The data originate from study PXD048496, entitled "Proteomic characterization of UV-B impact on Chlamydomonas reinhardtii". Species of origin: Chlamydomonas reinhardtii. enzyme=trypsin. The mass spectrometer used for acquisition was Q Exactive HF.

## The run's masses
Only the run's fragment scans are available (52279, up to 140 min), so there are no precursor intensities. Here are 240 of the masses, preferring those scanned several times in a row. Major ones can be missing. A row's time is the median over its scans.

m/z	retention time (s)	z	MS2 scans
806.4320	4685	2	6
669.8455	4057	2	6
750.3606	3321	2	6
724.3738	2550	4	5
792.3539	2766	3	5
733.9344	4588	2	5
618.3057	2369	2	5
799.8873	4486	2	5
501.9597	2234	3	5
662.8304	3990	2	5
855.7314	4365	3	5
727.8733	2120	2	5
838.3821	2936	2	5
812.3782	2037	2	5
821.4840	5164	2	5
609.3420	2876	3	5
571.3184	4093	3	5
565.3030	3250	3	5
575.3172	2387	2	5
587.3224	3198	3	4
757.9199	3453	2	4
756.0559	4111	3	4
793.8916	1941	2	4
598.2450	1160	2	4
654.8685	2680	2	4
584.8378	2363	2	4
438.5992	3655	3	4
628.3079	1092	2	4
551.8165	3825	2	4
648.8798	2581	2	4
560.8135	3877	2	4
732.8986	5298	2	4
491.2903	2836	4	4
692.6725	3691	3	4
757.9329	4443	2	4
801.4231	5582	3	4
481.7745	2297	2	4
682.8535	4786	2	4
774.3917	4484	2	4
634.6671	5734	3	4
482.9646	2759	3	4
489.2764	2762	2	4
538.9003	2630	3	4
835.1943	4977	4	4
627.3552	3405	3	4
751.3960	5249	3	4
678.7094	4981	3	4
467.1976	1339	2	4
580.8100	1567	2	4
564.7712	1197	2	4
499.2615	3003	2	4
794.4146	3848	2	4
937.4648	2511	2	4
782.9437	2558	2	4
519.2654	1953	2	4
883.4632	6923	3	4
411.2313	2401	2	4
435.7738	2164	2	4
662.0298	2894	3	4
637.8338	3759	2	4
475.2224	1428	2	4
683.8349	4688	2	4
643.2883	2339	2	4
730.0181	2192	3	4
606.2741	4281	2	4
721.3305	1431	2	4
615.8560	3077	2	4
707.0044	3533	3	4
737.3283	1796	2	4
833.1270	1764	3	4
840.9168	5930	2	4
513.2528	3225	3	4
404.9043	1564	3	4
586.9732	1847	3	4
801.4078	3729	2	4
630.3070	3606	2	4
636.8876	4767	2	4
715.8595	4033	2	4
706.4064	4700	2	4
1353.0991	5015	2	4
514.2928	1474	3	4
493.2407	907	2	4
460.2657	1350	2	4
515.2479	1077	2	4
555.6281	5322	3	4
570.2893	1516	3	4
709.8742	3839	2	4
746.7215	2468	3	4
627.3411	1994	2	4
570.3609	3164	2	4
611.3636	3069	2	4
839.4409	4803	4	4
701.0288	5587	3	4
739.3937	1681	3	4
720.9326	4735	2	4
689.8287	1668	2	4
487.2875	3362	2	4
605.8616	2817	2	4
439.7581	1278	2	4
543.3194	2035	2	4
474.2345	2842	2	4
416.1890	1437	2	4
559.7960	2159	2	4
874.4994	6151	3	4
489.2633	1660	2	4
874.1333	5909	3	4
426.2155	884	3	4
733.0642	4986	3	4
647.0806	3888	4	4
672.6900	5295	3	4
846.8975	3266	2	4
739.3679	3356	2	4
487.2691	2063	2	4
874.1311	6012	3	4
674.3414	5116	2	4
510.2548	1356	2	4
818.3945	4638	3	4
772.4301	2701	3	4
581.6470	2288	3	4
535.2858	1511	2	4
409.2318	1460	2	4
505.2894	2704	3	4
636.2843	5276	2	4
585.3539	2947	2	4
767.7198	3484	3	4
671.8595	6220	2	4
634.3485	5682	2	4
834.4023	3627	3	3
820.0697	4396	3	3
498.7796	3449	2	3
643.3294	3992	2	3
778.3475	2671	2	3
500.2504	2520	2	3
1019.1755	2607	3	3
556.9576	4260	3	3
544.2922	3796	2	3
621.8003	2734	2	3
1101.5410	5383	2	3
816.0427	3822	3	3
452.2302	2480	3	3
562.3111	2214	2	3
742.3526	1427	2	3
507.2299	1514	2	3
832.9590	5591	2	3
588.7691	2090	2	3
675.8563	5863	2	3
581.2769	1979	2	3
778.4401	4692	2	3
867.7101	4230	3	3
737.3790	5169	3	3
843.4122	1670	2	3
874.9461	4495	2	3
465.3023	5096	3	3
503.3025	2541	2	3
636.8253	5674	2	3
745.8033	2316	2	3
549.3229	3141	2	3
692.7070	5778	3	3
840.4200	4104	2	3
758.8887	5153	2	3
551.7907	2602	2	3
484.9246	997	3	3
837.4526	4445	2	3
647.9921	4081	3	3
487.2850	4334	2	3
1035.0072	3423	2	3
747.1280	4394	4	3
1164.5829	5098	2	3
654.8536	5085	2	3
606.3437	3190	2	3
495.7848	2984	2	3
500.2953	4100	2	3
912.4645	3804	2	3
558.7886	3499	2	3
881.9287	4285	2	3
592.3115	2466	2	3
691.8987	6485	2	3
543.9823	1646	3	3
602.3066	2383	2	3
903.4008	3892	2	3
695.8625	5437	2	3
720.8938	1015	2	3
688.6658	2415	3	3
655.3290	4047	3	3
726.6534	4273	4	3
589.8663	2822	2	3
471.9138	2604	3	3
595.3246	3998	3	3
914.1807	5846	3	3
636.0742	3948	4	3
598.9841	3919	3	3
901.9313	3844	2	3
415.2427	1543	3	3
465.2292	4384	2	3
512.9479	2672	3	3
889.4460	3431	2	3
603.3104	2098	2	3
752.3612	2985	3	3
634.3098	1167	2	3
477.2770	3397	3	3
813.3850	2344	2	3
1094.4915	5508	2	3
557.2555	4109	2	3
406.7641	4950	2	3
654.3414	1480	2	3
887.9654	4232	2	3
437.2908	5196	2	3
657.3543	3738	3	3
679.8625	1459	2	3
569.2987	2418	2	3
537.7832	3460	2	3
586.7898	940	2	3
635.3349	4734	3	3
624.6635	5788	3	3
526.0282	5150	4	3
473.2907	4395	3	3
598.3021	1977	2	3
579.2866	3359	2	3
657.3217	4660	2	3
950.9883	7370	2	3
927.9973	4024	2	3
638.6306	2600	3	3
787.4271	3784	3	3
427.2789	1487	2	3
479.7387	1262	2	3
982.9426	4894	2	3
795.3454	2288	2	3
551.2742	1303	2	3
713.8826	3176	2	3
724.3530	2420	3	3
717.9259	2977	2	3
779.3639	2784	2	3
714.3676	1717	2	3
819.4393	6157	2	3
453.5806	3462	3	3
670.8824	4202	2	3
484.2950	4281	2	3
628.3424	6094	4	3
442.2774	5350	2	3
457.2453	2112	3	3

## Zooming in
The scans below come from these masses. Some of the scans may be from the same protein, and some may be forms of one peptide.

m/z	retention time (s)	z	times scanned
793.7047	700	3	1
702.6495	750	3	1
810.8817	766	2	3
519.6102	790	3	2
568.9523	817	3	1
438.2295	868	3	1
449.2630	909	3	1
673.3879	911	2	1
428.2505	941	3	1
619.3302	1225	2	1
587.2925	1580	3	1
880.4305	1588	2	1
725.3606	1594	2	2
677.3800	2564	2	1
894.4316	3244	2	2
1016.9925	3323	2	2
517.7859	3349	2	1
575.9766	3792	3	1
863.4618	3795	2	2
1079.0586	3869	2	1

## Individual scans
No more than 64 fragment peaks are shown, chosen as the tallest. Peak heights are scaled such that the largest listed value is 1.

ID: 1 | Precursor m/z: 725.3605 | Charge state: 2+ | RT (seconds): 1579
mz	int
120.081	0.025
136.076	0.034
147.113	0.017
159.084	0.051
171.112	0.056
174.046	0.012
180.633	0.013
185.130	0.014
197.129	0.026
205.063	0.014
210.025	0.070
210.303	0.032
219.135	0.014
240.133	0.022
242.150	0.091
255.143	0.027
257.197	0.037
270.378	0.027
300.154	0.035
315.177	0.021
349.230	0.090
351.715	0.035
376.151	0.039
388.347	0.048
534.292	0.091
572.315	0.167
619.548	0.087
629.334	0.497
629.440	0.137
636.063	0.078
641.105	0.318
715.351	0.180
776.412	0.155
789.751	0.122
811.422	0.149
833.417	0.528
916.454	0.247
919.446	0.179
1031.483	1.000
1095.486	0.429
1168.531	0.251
Leading candidate: VAALDM[Oxidation]GFGPSAAAR 99%
From: Uncharacterized protein (CHLRE_12g535950v5, A8IVJ7)
Fragment matches:
| m/z | ion |
|---|---|
| 120.081 | imm. F |
| 171.112 | b2 |
| 242.150 | b3 |
| 300.154 | int. ALD |
| 315.177 | y7++ |
| 376.151 | int. LDM[Oxidation] |
| 572.315 | y6 |
| 629.334 | y7 |
| 776.412 | y8 |
| 833.417 | y9 |
| 1031.483 | y11-CH4SO |
| 1095.486 | y11 |

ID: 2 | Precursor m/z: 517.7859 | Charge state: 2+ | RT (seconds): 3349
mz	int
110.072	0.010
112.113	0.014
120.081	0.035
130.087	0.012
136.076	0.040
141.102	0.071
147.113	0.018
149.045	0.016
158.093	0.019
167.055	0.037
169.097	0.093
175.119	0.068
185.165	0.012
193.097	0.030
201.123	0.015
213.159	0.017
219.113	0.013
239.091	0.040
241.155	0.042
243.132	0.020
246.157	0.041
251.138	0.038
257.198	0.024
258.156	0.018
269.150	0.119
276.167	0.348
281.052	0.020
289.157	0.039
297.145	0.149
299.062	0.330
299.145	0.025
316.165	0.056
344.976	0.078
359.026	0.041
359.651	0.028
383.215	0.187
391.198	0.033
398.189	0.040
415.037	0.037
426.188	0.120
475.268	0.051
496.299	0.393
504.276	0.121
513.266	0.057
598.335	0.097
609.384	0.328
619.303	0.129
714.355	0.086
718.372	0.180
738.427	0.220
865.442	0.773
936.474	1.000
Leading candidate: not identified

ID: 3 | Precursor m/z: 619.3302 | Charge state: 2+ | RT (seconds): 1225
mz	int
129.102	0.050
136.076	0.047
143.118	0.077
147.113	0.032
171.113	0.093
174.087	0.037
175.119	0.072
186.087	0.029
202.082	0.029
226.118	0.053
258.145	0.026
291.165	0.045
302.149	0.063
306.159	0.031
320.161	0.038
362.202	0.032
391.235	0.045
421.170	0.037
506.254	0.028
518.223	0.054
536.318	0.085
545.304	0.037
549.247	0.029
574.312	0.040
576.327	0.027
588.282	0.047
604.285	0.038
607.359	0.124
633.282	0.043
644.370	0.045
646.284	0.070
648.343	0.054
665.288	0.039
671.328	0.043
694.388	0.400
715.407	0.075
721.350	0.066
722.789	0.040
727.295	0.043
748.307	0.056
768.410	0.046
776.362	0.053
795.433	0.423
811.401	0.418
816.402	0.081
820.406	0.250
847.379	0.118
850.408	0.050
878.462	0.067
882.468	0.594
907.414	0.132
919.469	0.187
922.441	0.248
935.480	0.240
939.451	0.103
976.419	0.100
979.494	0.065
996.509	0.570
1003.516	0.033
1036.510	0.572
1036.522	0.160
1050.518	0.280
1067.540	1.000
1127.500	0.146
Leading candidate: AVANSTSATFLR 99%
From: AAA+ ATPase domain-containing protein (CHLRE_07g329700v5, A8IHB3)
Fragment matches:
| m/z | ion |
|---|---|
| 143.118 | a2 |
| 171.113 | b2 |
| 174.087 | int. NS-CO |
| 175.119 | y1 |
| 186.087 | int. AN |
| 202.082 | int. NS |
| 302.149 | int. ATF-H2O |
| 320.161 | int. ATF |
| 536.318 | y4 |
| 607.359 | y5 |
| 694.388 | y6 |
| 795.433 | y7 |
| 882.468 | y8 |
| 996.509 | y9 |
| 1050.518 | y10-NH3 |
| 1067.540 | y10 |
Probably co-isolated: FLEVDEEAER (2+, m/z 618.79): y5 633.282, y6 748.307, y7 847.379, y8 976.419

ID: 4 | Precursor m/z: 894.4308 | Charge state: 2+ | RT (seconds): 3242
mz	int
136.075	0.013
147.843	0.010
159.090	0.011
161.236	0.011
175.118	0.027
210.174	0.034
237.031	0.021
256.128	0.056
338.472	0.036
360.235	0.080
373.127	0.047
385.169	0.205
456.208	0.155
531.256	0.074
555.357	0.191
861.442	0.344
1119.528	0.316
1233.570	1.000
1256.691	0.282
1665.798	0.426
Leading candidate: [Formyl]-LNEAVNEEWLSDKGR 85%; or none of these 15%
From: Uncharacterized protein (CHLRE_12g535950v5, A8IVJ7)
Fragment matches:
| m/z | ion |
|---|---|
| 159.090 | imm. W |
| 175.118 | y1 |
| 256.128 | b2 |
| 360.235 | y3 |
| 385.169 | b3 |
| 456.208 | b4 |
| 861.442 | y7 |
| 1119.528 | y9 |
| 1233.570 | y10 |

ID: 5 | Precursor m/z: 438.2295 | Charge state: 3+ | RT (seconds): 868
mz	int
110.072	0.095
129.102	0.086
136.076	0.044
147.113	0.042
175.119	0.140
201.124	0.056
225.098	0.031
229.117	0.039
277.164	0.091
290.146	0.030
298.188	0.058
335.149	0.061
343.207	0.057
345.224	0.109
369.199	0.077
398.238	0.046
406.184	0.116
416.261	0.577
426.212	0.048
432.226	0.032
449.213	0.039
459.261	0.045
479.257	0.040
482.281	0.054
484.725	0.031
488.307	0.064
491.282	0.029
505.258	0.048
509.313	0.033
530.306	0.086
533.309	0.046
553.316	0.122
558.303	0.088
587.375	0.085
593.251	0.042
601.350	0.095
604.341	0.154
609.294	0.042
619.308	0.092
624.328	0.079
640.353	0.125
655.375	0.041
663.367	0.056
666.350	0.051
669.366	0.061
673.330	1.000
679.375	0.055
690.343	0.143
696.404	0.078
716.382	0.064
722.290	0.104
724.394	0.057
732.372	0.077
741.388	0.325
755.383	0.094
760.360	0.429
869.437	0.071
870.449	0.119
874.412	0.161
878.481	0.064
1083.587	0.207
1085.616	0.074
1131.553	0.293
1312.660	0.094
Leading candidate: [Formyl]-RLPYDSHAAVR 85%; or none of these 15%
From: Uncharacterized protein (CHLRE_12g535950v5, A8IVJ7)
Fragment matches:
| m/z | ion |
|---|---|
| 110.072 | imm. H |
| 136.076 | imm. Y |
| 175.119 | y1 |
| 225.098 | int. SH |
| 277.164 | y5++ |
| 298.188 | b2 |
| 345.224 | y3 |
| 416.261 | y4 |
| 432.226 | precursor-H2O+++ |
| 449.213 | b7++ |
| 530.306 | a4 |
| 553.316 | y5 |
| 558.303 | b4 |
| 640.353 | y6 |
| 673.330 | b5 |
| 732.372 | a6 |
| 755.383 | y7 |
| 760.360 | b6 |

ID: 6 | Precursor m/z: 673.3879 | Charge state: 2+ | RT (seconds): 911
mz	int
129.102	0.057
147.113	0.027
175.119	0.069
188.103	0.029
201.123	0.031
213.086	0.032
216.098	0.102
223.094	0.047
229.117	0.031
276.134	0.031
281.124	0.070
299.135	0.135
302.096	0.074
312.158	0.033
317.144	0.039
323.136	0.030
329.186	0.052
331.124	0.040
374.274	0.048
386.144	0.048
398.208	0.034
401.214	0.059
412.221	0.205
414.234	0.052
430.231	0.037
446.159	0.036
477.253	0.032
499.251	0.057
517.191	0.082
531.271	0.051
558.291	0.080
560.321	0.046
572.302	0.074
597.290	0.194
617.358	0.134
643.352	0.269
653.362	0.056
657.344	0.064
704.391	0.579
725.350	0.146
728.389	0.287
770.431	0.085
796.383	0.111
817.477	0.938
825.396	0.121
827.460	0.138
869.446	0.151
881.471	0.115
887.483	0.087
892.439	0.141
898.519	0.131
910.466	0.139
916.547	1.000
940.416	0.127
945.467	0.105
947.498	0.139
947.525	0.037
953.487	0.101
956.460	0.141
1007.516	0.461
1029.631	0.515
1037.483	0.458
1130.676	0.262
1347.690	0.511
Leading candidate: NTTLVISGADKVK 99%
From: Large ribosomal subunit protein uL6 alpha-beta domain-containing protein (CHLRE_09g415950v5, A8J503)
Fragment matches:
| m/z | ion |
|---|---|
| 129.102 | y1-H2O |
| 147.113 | y1 |
| 188.103 | a2 |
| 201.123 | int. IS |
| 216.098 | b2 |
| 299.135 | b3-H2O |
| 317.144 | b3 |
| 331.124 | int. SGAD |
| 374.274 | y3 |
| 412.221 | b4-H2O |
| 414.234 | int. ADKV |
| 430.231 | b4 |
| 617.358 | y6 |
| 704.391 | y7 |
| 817.477 | y8 |
| 916.547 | y9 |
| 1029.631 | y10 |
| 1130.676 | y11 |

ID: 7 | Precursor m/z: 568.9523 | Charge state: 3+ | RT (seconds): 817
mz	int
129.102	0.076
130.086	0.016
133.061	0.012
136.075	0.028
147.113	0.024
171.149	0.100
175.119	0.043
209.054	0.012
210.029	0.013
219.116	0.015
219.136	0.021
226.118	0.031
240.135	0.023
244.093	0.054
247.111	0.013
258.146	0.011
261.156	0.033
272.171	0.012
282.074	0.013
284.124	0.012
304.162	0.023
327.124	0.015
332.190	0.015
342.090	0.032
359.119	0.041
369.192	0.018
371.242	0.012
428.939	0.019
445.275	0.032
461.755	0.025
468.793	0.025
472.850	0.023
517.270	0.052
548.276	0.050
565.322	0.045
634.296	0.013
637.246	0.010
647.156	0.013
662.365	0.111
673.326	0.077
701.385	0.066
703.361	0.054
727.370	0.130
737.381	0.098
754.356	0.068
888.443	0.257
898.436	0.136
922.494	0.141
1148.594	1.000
Leading candidate: VVDQDPEGKYEALNK 90%
From: Clp R domain-containing protein (CHLRE_02g090850v5, A0A2K3E193)
Fragment matches:
| m/z | ion |
|---|---|
| 129.102 | y1-H2O |
| 130.086 | y1-NH3 |
| 136.075 | imm. Y |
| 147.113 | y1 |
| 171.149 | a2 |
| 244.093 | int. DQ |
| 261.156 | y2 |
| 284.124 | int. PEG |
| 359.119 | int. DQD |
| 369.192 | y6++ |
| 445.275 | y4 |
| 461.755 | y8++ |
| 517.270 | y9-H2O++ |
| 737.381 | y6 |
| 922.494 | y8 |
| 1148.594 | y10 |

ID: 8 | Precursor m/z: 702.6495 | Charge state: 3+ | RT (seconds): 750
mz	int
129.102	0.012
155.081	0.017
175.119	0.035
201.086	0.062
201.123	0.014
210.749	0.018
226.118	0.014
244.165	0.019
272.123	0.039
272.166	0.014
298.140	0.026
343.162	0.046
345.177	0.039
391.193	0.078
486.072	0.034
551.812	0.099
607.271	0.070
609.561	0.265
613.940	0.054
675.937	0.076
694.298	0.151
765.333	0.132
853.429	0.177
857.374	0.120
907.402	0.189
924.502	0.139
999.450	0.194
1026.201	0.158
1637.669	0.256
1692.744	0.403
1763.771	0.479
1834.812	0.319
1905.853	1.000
Leading candidate: AEAAANAERAEDAAASTDSER 99%
From: Uncharacterized protein (CHLRE_01g005813v5, A0A2K3E526)
Fragment matches:
| m/z | ion |
|---|---|
| 175.119 | y1 |
| 201.086 | b2 |
| 272.123 | b3 |
| 343.162 | b4 |
| 391.193 | y3 |
| 607.271 | y5 |
| 694.298 | y6 |
| 765.333 | y7 |
| 907.402 | y9 |
| 1692.744 | y16 |
| 1763.771 | y17 |
| 1834.812 | y18 |
| 1905.853 | y19 |

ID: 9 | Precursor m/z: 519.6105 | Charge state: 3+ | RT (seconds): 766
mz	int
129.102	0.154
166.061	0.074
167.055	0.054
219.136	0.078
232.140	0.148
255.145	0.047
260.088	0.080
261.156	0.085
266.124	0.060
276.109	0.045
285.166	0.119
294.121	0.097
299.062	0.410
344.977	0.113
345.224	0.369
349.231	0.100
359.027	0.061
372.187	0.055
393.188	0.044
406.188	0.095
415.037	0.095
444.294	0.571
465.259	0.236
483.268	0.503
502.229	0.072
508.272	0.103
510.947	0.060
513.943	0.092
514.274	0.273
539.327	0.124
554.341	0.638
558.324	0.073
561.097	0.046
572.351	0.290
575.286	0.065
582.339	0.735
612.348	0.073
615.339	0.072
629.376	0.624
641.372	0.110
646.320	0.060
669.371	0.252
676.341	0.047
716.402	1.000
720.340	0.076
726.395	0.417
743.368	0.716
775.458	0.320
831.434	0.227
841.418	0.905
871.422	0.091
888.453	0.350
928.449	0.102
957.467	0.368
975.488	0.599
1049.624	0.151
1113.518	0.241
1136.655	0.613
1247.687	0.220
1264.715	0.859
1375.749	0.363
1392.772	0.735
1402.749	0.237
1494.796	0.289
Leading candidate: RQPTVSGDSGQVLGR 99%
From: Clp R domain-containing protein (CHLRE_02g090850v5, A0A2K3E193)
Fragment matches:
| m/z | ion |
|---|---|
| 232.140 | y2 |
| 260.088 | int. SGD |
| 285.166 | b2 |
| 345.224 | y3 |
| 372.187 | int. SGQV |
| 444.294 | y4 |
| 465.259 | b4-H2O |
| 483.268 | b4 |
| 554.341 | a5 |
| 572.351 | y5 |
| 582.339 | b5 |
| 612.348 | y6-NH3 |
| 629.376 | y6 |
| 641.372 | a6 |
| 669.371 | b6 |
| 716.402 | y7 |
| 726.395 | b7 |
| 831.434 | y8 |
| 841.418 | b8 |
| 871.422 | y9-NH3 |
| 888.453 | y9 |
| 928.449 | b9 |
| 957.467 | y10-H2O |
| 975.488 | y10 |
| 1113.518 | b11 |

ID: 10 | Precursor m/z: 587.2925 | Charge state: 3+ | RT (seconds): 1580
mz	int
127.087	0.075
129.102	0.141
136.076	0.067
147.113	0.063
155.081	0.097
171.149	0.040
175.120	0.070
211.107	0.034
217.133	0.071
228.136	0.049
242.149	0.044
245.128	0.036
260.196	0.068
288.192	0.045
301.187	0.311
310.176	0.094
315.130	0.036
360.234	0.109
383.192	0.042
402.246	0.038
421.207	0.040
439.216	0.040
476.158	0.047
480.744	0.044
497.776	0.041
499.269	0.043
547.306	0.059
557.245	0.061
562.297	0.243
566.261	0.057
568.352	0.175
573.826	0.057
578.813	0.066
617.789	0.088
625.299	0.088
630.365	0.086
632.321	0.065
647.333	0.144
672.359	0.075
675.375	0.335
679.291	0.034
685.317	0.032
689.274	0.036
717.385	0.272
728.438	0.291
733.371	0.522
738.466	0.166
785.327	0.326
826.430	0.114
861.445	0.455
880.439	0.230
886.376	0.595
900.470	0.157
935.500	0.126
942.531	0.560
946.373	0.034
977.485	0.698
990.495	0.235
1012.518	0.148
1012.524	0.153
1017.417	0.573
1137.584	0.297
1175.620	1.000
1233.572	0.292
Compared with scan 4, this peptide measures about 27.99 Da lighter. Recurring here: that scan's y1, y3, y7 and y10. Shifted by that mass: scan 4's b2 to 228.136.
Leading candidate: LNEAVNEEWLSDKGR 99%
From: Uncharacterized protein (CHLRE_12g535950v5, A8IVJ7)
Fragment matches:
| m/z | ion |
|---|---|
| 175.120 | y1 |
| 211.107 | b2-NH3 |
| 228.136 | b2 |
| 360.234 | y3 |
| 562.297 | y5 |
| 675.375 | y6 |
| 861.445 | y7 |
| 990.495 | y8 |
| 1233.572 | y10 |
Probably co-isolated: GPMTC[Carbamidomethyl]WEYK (2+, m/z 586.25): y1 147.113, b2 155.081, y2 310.176, y3 439.216, y4 625.299, y5 785.327, y6 886.376, y7 1017.417

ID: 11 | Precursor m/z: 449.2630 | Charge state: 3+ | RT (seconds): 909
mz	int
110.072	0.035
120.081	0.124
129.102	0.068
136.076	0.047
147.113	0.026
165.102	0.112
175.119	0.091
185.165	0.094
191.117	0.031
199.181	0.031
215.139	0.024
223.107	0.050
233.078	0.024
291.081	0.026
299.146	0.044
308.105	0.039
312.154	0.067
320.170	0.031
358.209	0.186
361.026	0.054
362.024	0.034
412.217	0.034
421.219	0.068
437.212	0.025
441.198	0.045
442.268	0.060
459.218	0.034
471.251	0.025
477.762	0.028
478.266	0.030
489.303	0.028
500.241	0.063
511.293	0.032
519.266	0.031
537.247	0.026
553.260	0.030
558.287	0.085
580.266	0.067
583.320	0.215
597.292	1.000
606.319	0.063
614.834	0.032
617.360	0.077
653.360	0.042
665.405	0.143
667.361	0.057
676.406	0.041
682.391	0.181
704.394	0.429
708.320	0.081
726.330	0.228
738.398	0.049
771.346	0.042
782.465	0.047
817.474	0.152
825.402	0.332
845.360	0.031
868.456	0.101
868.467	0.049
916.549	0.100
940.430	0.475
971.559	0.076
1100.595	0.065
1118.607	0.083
Same neutral mass as scan 6, in a different charge state and at about the same time. Recurring here: that scan's y1, y6, y7, y8 and y9.
Leading candidate: NTTLVISGADKVK 99%
From: Large ribosomal subunit protein uL6 alpha-beta domain-containing protein (CHLRE_09g415950v5, A8J503)
Fragment matches:
| m/z | ion |
|---|---|
| 129.102 | y1-H2O |
| 147.113 | y1 |
| 412.217 | b4-H2O |
| 489.303 | y4 |
| 617.360 | y6 |
| 704.394 | y7 |
| 817.474 | y8 |
| 916.549 | y9 |
| 1100.595 | b11 |

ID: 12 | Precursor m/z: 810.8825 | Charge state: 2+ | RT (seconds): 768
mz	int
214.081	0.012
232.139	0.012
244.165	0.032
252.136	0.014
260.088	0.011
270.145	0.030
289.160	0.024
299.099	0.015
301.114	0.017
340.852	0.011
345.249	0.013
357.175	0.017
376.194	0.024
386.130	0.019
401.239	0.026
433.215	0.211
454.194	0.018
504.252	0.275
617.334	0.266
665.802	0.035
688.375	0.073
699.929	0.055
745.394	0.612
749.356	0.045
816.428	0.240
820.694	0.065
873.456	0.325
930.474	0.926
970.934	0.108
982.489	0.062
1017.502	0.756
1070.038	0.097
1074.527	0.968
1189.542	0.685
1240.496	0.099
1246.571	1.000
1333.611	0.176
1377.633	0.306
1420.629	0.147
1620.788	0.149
Leading candidate: LSSSGN[Deamidated]GSGGAGALAGSGGR 99%
From: Clp R domain-containing protein (CHLRE_02g090850v5, A0A2K3E193)
Fragment matches:
| m/z | ion |
|---|---|
| 232.139 | y2 |
| 260.088 | int. SGN[Deamidated] |
| 270.145 | b3-H2O |
| 289.160 | y3 |
| 357.175 | b4-H2O |
| 376.194 | y4 |
| 433.215 | y5 |
| 504.252 | y6 |
| 617.334 | y7 |
| 688.375 | y8 |
| 745.394 | y9 |
| 816.428 | y10 |
| 873.456 | y11 |
| 930.474 | y12 |
| 1017.502 | y13 |
| 1074.527 | y14 |
| 1189.542 | y15 |
| 1246.571 | y16 |
| 1333.611 | y17 |
| 1420.629 | y18 |

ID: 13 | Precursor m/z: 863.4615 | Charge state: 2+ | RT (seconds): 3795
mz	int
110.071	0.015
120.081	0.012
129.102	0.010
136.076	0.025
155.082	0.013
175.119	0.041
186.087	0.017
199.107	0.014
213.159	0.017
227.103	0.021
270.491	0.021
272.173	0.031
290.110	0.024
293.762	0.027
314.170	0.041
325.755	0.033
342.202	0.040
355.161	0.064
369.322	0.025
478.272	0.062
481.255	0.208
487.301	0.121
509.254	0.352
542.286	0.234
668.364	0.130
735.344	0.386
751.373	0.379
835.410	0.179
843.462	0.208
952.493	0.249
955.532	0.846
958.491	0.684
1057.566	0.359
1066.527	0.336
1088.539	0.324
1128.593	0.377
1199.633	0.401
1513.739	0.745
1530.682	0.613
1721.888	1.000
Leading candidate: VIGQEAAVDAVADAIQR 99%
From: Clp R domain-containing protein (CHLRE_02g090850v5, A0A2K3E193)
Fragment matches:
| m/z | ion |
|---|---|
| 175.119 | y1 |
| 213.159 | b2 |
| 487.301 | y4 |
| 843.462 | y8 |
| 958.491 | y9 |
| 1057.566 | y10 |
| 1128.593 | y11 |
| 1199.633 | y12 |
| 1513.739 | y15 |

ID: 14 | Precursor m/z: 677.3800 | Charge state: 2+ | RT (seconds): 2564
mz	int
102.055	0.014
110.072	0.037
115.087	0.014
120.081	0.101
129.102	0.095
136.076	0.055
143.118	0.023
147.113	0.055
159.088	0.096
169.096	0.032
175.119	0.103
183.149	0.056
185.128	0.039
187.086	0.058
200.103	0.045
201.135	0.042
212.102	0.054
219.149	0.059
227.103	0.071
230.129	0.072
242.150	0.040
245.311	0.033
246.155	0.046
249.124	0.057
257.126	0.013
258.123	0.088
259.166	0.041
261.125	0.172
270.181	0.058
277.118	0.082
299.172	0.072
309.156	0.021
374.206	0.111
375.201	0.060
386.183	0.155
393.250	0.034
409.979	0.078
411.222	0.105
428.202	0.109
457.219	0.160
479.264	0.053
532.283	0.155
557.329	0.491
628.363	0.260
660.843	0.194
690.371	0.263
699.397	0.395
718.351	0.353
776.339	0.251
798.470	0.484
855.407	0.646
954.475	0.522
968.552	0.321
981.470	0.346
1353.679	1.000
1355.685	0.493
Leading candidate: AWQAVVAAPEIAK 99%
From: Clp R domain-containing protein (CHLRE_02g090850v5, A0A2K3E193)
Fragment matches:
| m/z | ion |
|---|---|
| 102.055 | imm. E |
| 129.102 | y1-H2O |
| 147.113 | y1 |
| 230.129 | a2 |
| 242.150 | int. VAA |
| 258.123 | b2 |
| 270.181 | int. AVV |
| 299.172 | int. QAV |
| 386.183 | b3 |
| 411.222 | int. APEI |
| 457.219 | b4 |
| 557.329 | y5 |
| 628.363 | y6 |
| 699.397 | y7 |
| 798.470 | y8 |

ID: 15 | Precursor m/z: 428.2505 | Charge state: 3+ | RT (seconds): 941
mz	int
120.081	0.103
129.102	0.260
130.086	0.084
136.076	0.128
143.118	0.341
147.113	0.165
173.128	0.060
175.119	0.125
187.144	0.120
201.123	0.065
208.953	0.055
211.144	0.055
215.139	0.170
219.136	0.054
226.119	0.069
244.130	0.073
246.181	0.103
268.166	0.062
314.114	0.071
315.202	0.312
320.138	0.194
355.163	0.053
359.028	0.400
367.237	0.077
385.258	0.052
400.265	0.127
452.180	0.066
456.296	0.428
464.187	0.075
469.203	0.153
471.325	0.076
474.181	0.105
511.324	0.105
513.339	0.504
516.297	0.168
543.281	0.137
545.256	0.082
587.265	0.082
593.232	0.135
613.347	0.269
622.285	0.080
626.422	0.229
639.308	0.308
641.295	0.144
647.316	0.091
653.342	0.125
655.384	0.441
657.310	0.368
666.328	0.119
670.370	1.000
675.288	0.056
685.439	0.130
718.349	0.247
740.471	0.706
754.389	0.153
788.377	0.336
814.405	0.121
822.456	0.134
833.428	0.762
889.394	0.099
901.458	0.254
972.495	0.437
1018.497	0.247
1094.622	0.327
Leading candidate: AVEDKNLGPLVK 90%
From: Uncharacterized protein (CHLRE_12g535950v5, A8IVJ7)
Fragment matches:
| m/z | ion |
|---|---|
| 129.102 | y1-H2O |
| 130.086 | y1-NH3 |
| 143.118 | a2 |
| 147.113 | y1 |
| 246.181 | y2 |
| 268.166 | int. LGP |
| 513.339 | y5 |
| 543.281 | b5 |
| 626.422 | y6 |
| 639.308 | b6-H2O |
| 740.471 | y7 |
| 1094.622 | y10-H2O |
Probably co-isolated: VTLALDKDDPAK (3+, m/z 429.24): b2 201.123, y3 315.202, y5 545.256, y7 788.377, y8 901.458, y9 972.495

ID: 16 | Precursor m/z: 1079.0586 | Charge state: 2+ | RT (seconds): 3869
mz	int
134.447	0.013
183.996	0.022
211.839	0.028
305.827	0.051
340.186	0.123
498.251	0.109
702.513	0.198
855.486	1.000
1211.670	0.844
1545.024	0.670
Leading candidate: APLESYADVGGLEPQIQEIK 60%; or none of these 40%
From: AAA+ ATPase domain-containing protein (CHLRE_07g329700v5, A8IHB3), if the peptide is right
Fragment matches:
| m/z | ion |
|---|---|
| 340.186 | int. PLE |
| 498.251 | b5 |
| 855.486 | y7 |
| 1211.670 | y11 |

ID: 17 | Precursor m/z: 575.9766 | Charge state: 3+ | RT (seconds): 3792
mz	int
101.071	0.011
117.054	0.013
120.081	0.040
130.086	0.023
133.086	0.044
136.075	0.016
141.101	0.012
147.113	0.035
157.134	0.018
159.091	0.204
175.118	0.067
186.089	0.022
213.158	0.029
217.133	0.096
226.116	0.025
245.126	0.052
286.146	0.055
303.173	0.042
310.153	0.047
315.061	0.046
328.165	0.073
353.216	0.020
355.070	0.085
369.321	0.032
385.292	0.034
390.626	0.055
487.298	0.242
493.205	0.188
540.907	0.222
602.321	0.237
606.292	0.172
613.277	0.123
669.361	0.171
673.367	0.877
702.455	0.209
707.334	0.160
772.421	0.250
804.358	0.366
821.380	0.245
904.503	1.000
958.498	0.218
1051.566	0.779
The same neutral mass as scan 13, at another charge and at about the same time. The peaks in common include scan 13's b2, y1, y4 and y9.
Leading candidate: VIGQEAAVDAVADAIQR 99%
From: Clp R domain-containing protein (CHLRE_02g090850v5, A0A2K3E193)
Fragment matches:
| m/z | ion |
|---|---|
| 101.071 | imm. Q |
| 175.118 | y1 |
| 213.158 | b2 |
| 286.146 | y2-NH3 |
| 303.173 | y2 |
| 487.298 | y4 |
| 602.321 | y5 |
| 669.361 | b7 |
| 673.367 | y6 |
| 772.421 | y7 |
| 958.498 | y9 |

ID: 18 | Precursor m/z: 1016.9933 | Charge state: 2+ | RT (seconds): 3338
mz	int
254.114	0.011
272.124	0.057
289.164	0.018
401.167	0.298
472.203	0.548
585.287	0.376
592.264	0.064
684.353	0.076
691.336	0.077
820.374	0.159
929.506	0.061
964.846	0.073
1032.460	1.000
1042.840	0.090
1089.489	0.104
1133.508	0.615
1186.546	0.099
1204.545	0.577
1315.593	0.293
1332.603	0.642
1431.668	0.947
Leading candidate: no peptide assigned

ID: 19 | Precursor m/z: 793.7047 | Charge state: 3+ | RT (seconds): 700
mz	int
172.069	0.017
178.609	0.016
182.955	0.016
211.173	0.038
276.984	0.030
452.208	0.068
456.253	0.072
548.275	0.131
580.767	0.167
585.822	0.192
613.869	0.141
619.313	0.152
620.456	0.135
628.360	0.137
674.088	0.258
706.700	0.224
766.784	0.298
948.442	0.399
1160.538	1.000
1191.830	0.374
Leading candidate: KTADGETSGTLASPDGNSAAGSGTAR 60%; or none of these 40%
From: Protein kinase domain-containing protein (CHLRE_07g337300v5, A0A2K3DKA8), if the peptide is right
Fragment matches:
| m/z | ion |
|---|---|
| 548.275 | y6 |
| 580.767 | y13++ |
| 619.313 | y7 |
| 948.442 | b10 |
| 1160.538 | y13 |

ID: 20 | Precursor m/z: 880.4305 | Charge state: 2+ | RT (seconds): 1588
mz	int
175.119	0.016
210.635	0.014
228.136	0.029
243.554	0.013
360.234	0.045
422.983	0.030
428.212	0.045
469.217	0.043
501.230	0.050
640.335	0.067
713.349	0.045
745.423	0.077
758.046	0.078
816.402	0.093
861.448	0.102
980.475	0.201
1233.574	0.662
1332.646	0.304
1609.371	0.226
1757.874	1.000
Same neutral mass as scan 10, at another charge and at about the same time. The peaks in common include that scan's b2, y1, y3, y7 and y10.
Leading candidate: LNEAVNEEWLSDKGR 90%
From: Uncharacterized protein (CHLRE_12g535950v5, A8IVJ7)
Fragment matches:
| m/z | ion |
|---|---|
| 175.119 | y1 |
| 228.136 | b2 |
| 360.234 | y3 |
| 428.212 | b4 |
| 861.448 | y7 |
| 1233.574 | y10 |
| 1332.646 | y11 |

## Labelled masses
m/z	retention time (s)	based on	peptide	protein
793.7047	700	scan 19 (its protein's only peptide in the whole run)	KTADGETSGTLASPDGNSAAGSGTAR (uncertain)	Protein kinase domain-containing protein (A0A2K3DKA8), if the peptide is right (rests on one peptide)
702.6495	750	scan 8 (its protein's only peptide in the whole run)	AEAAANAERAEDAAASTDSER	Uncharacterized protein (A0A2K3E526) (rests on one peptide)
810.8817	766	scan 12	LSSSGN[Deamidated]GSGGAGALAGSGGR	Clp R domain-containing protein (A0A2K3E193)
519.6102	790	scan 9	RQPTVSGDSGQVLGR	Clp R domain-containing protein (A0A2K3E193)
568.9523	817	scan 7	VVDQDPEGKYEALNK	Clp R domain-containing protein (A0A2K3E193)
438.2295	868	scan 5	[Formyl]-RLPYDSHAAVR	Uncharacterized protein (A8IVJ7)
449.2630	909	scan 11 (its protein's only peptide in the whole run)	NTTLVISGADKVK	Large ribosomal subunit protein uL6 alpha-beta domain-containing protein (A8J503) (rests on one peptide)
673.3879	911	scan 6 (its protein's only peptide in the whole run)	NTTLVISGADKVK	Large ribosomal subunit protein uL6 alpha-beta domain-containing protein (A8J503) (rests on one peptide)
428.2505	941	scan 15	AVEDKNLGPLVK	Uncharacterized protein (A8IVJ7)
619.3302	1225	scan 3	AVANSTSATFLR	AAA+ ATPase domain-containing protein (A8IHB3)
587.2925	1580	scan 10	LNEAVNEEWLSDKGR	Uncharacterized protein (A8IVJ7)
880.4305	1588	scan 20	LNEAVNEEWLSDKGR	Uncharacterized protein (A8IVJ7)
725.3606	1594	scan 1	VAALDM[Oxidation]GFGPSAAAR	Uncharacterized protein (A8IVJ7)
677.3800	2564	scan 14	AWQAVVAAPEIAK	Clp R domain-containing protein (A0A2K3E193)
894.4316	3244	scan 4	[Formyl]-LNEAVNEEWLSDKGR	Uncharacterized protein (A8IVJ7)
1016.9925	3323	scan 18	unknown	-
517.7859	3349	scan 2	unknown	-
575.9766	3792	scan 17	VIGQEAAVDAVADAIQR	Clp R domain-containing protein (A0A2K3E193)
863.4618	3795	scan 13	VIGQEAAVDAVADAIQR	Clp R domain-containing protein (A0A2K3E193)
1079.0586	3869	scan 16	APLESYADVGGLEPQIQEIK (uncertain)	AAA+ ATPase domain-containing protein (A8IHB3), if the peptide is right

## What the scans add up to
- Scans 1, 4, 5, 10, 15 and 20: 4 peptides of Uncharacterized protein (CHLRE_12g535950v5, A8IVJ7). These scans cover residues 178-189, 296-310, 535-549 and 647-657 of its 733 residues.
- Scans 7, 9, 12, 13, 14 and 17: 5 peptides of Clp R domain-containing protein (CHLRE_02g090850v5, A0A2K3E193). These scans cover residues 108-120, 168-182, 246-260, 675-691 and 976-995 of its 1012 residues.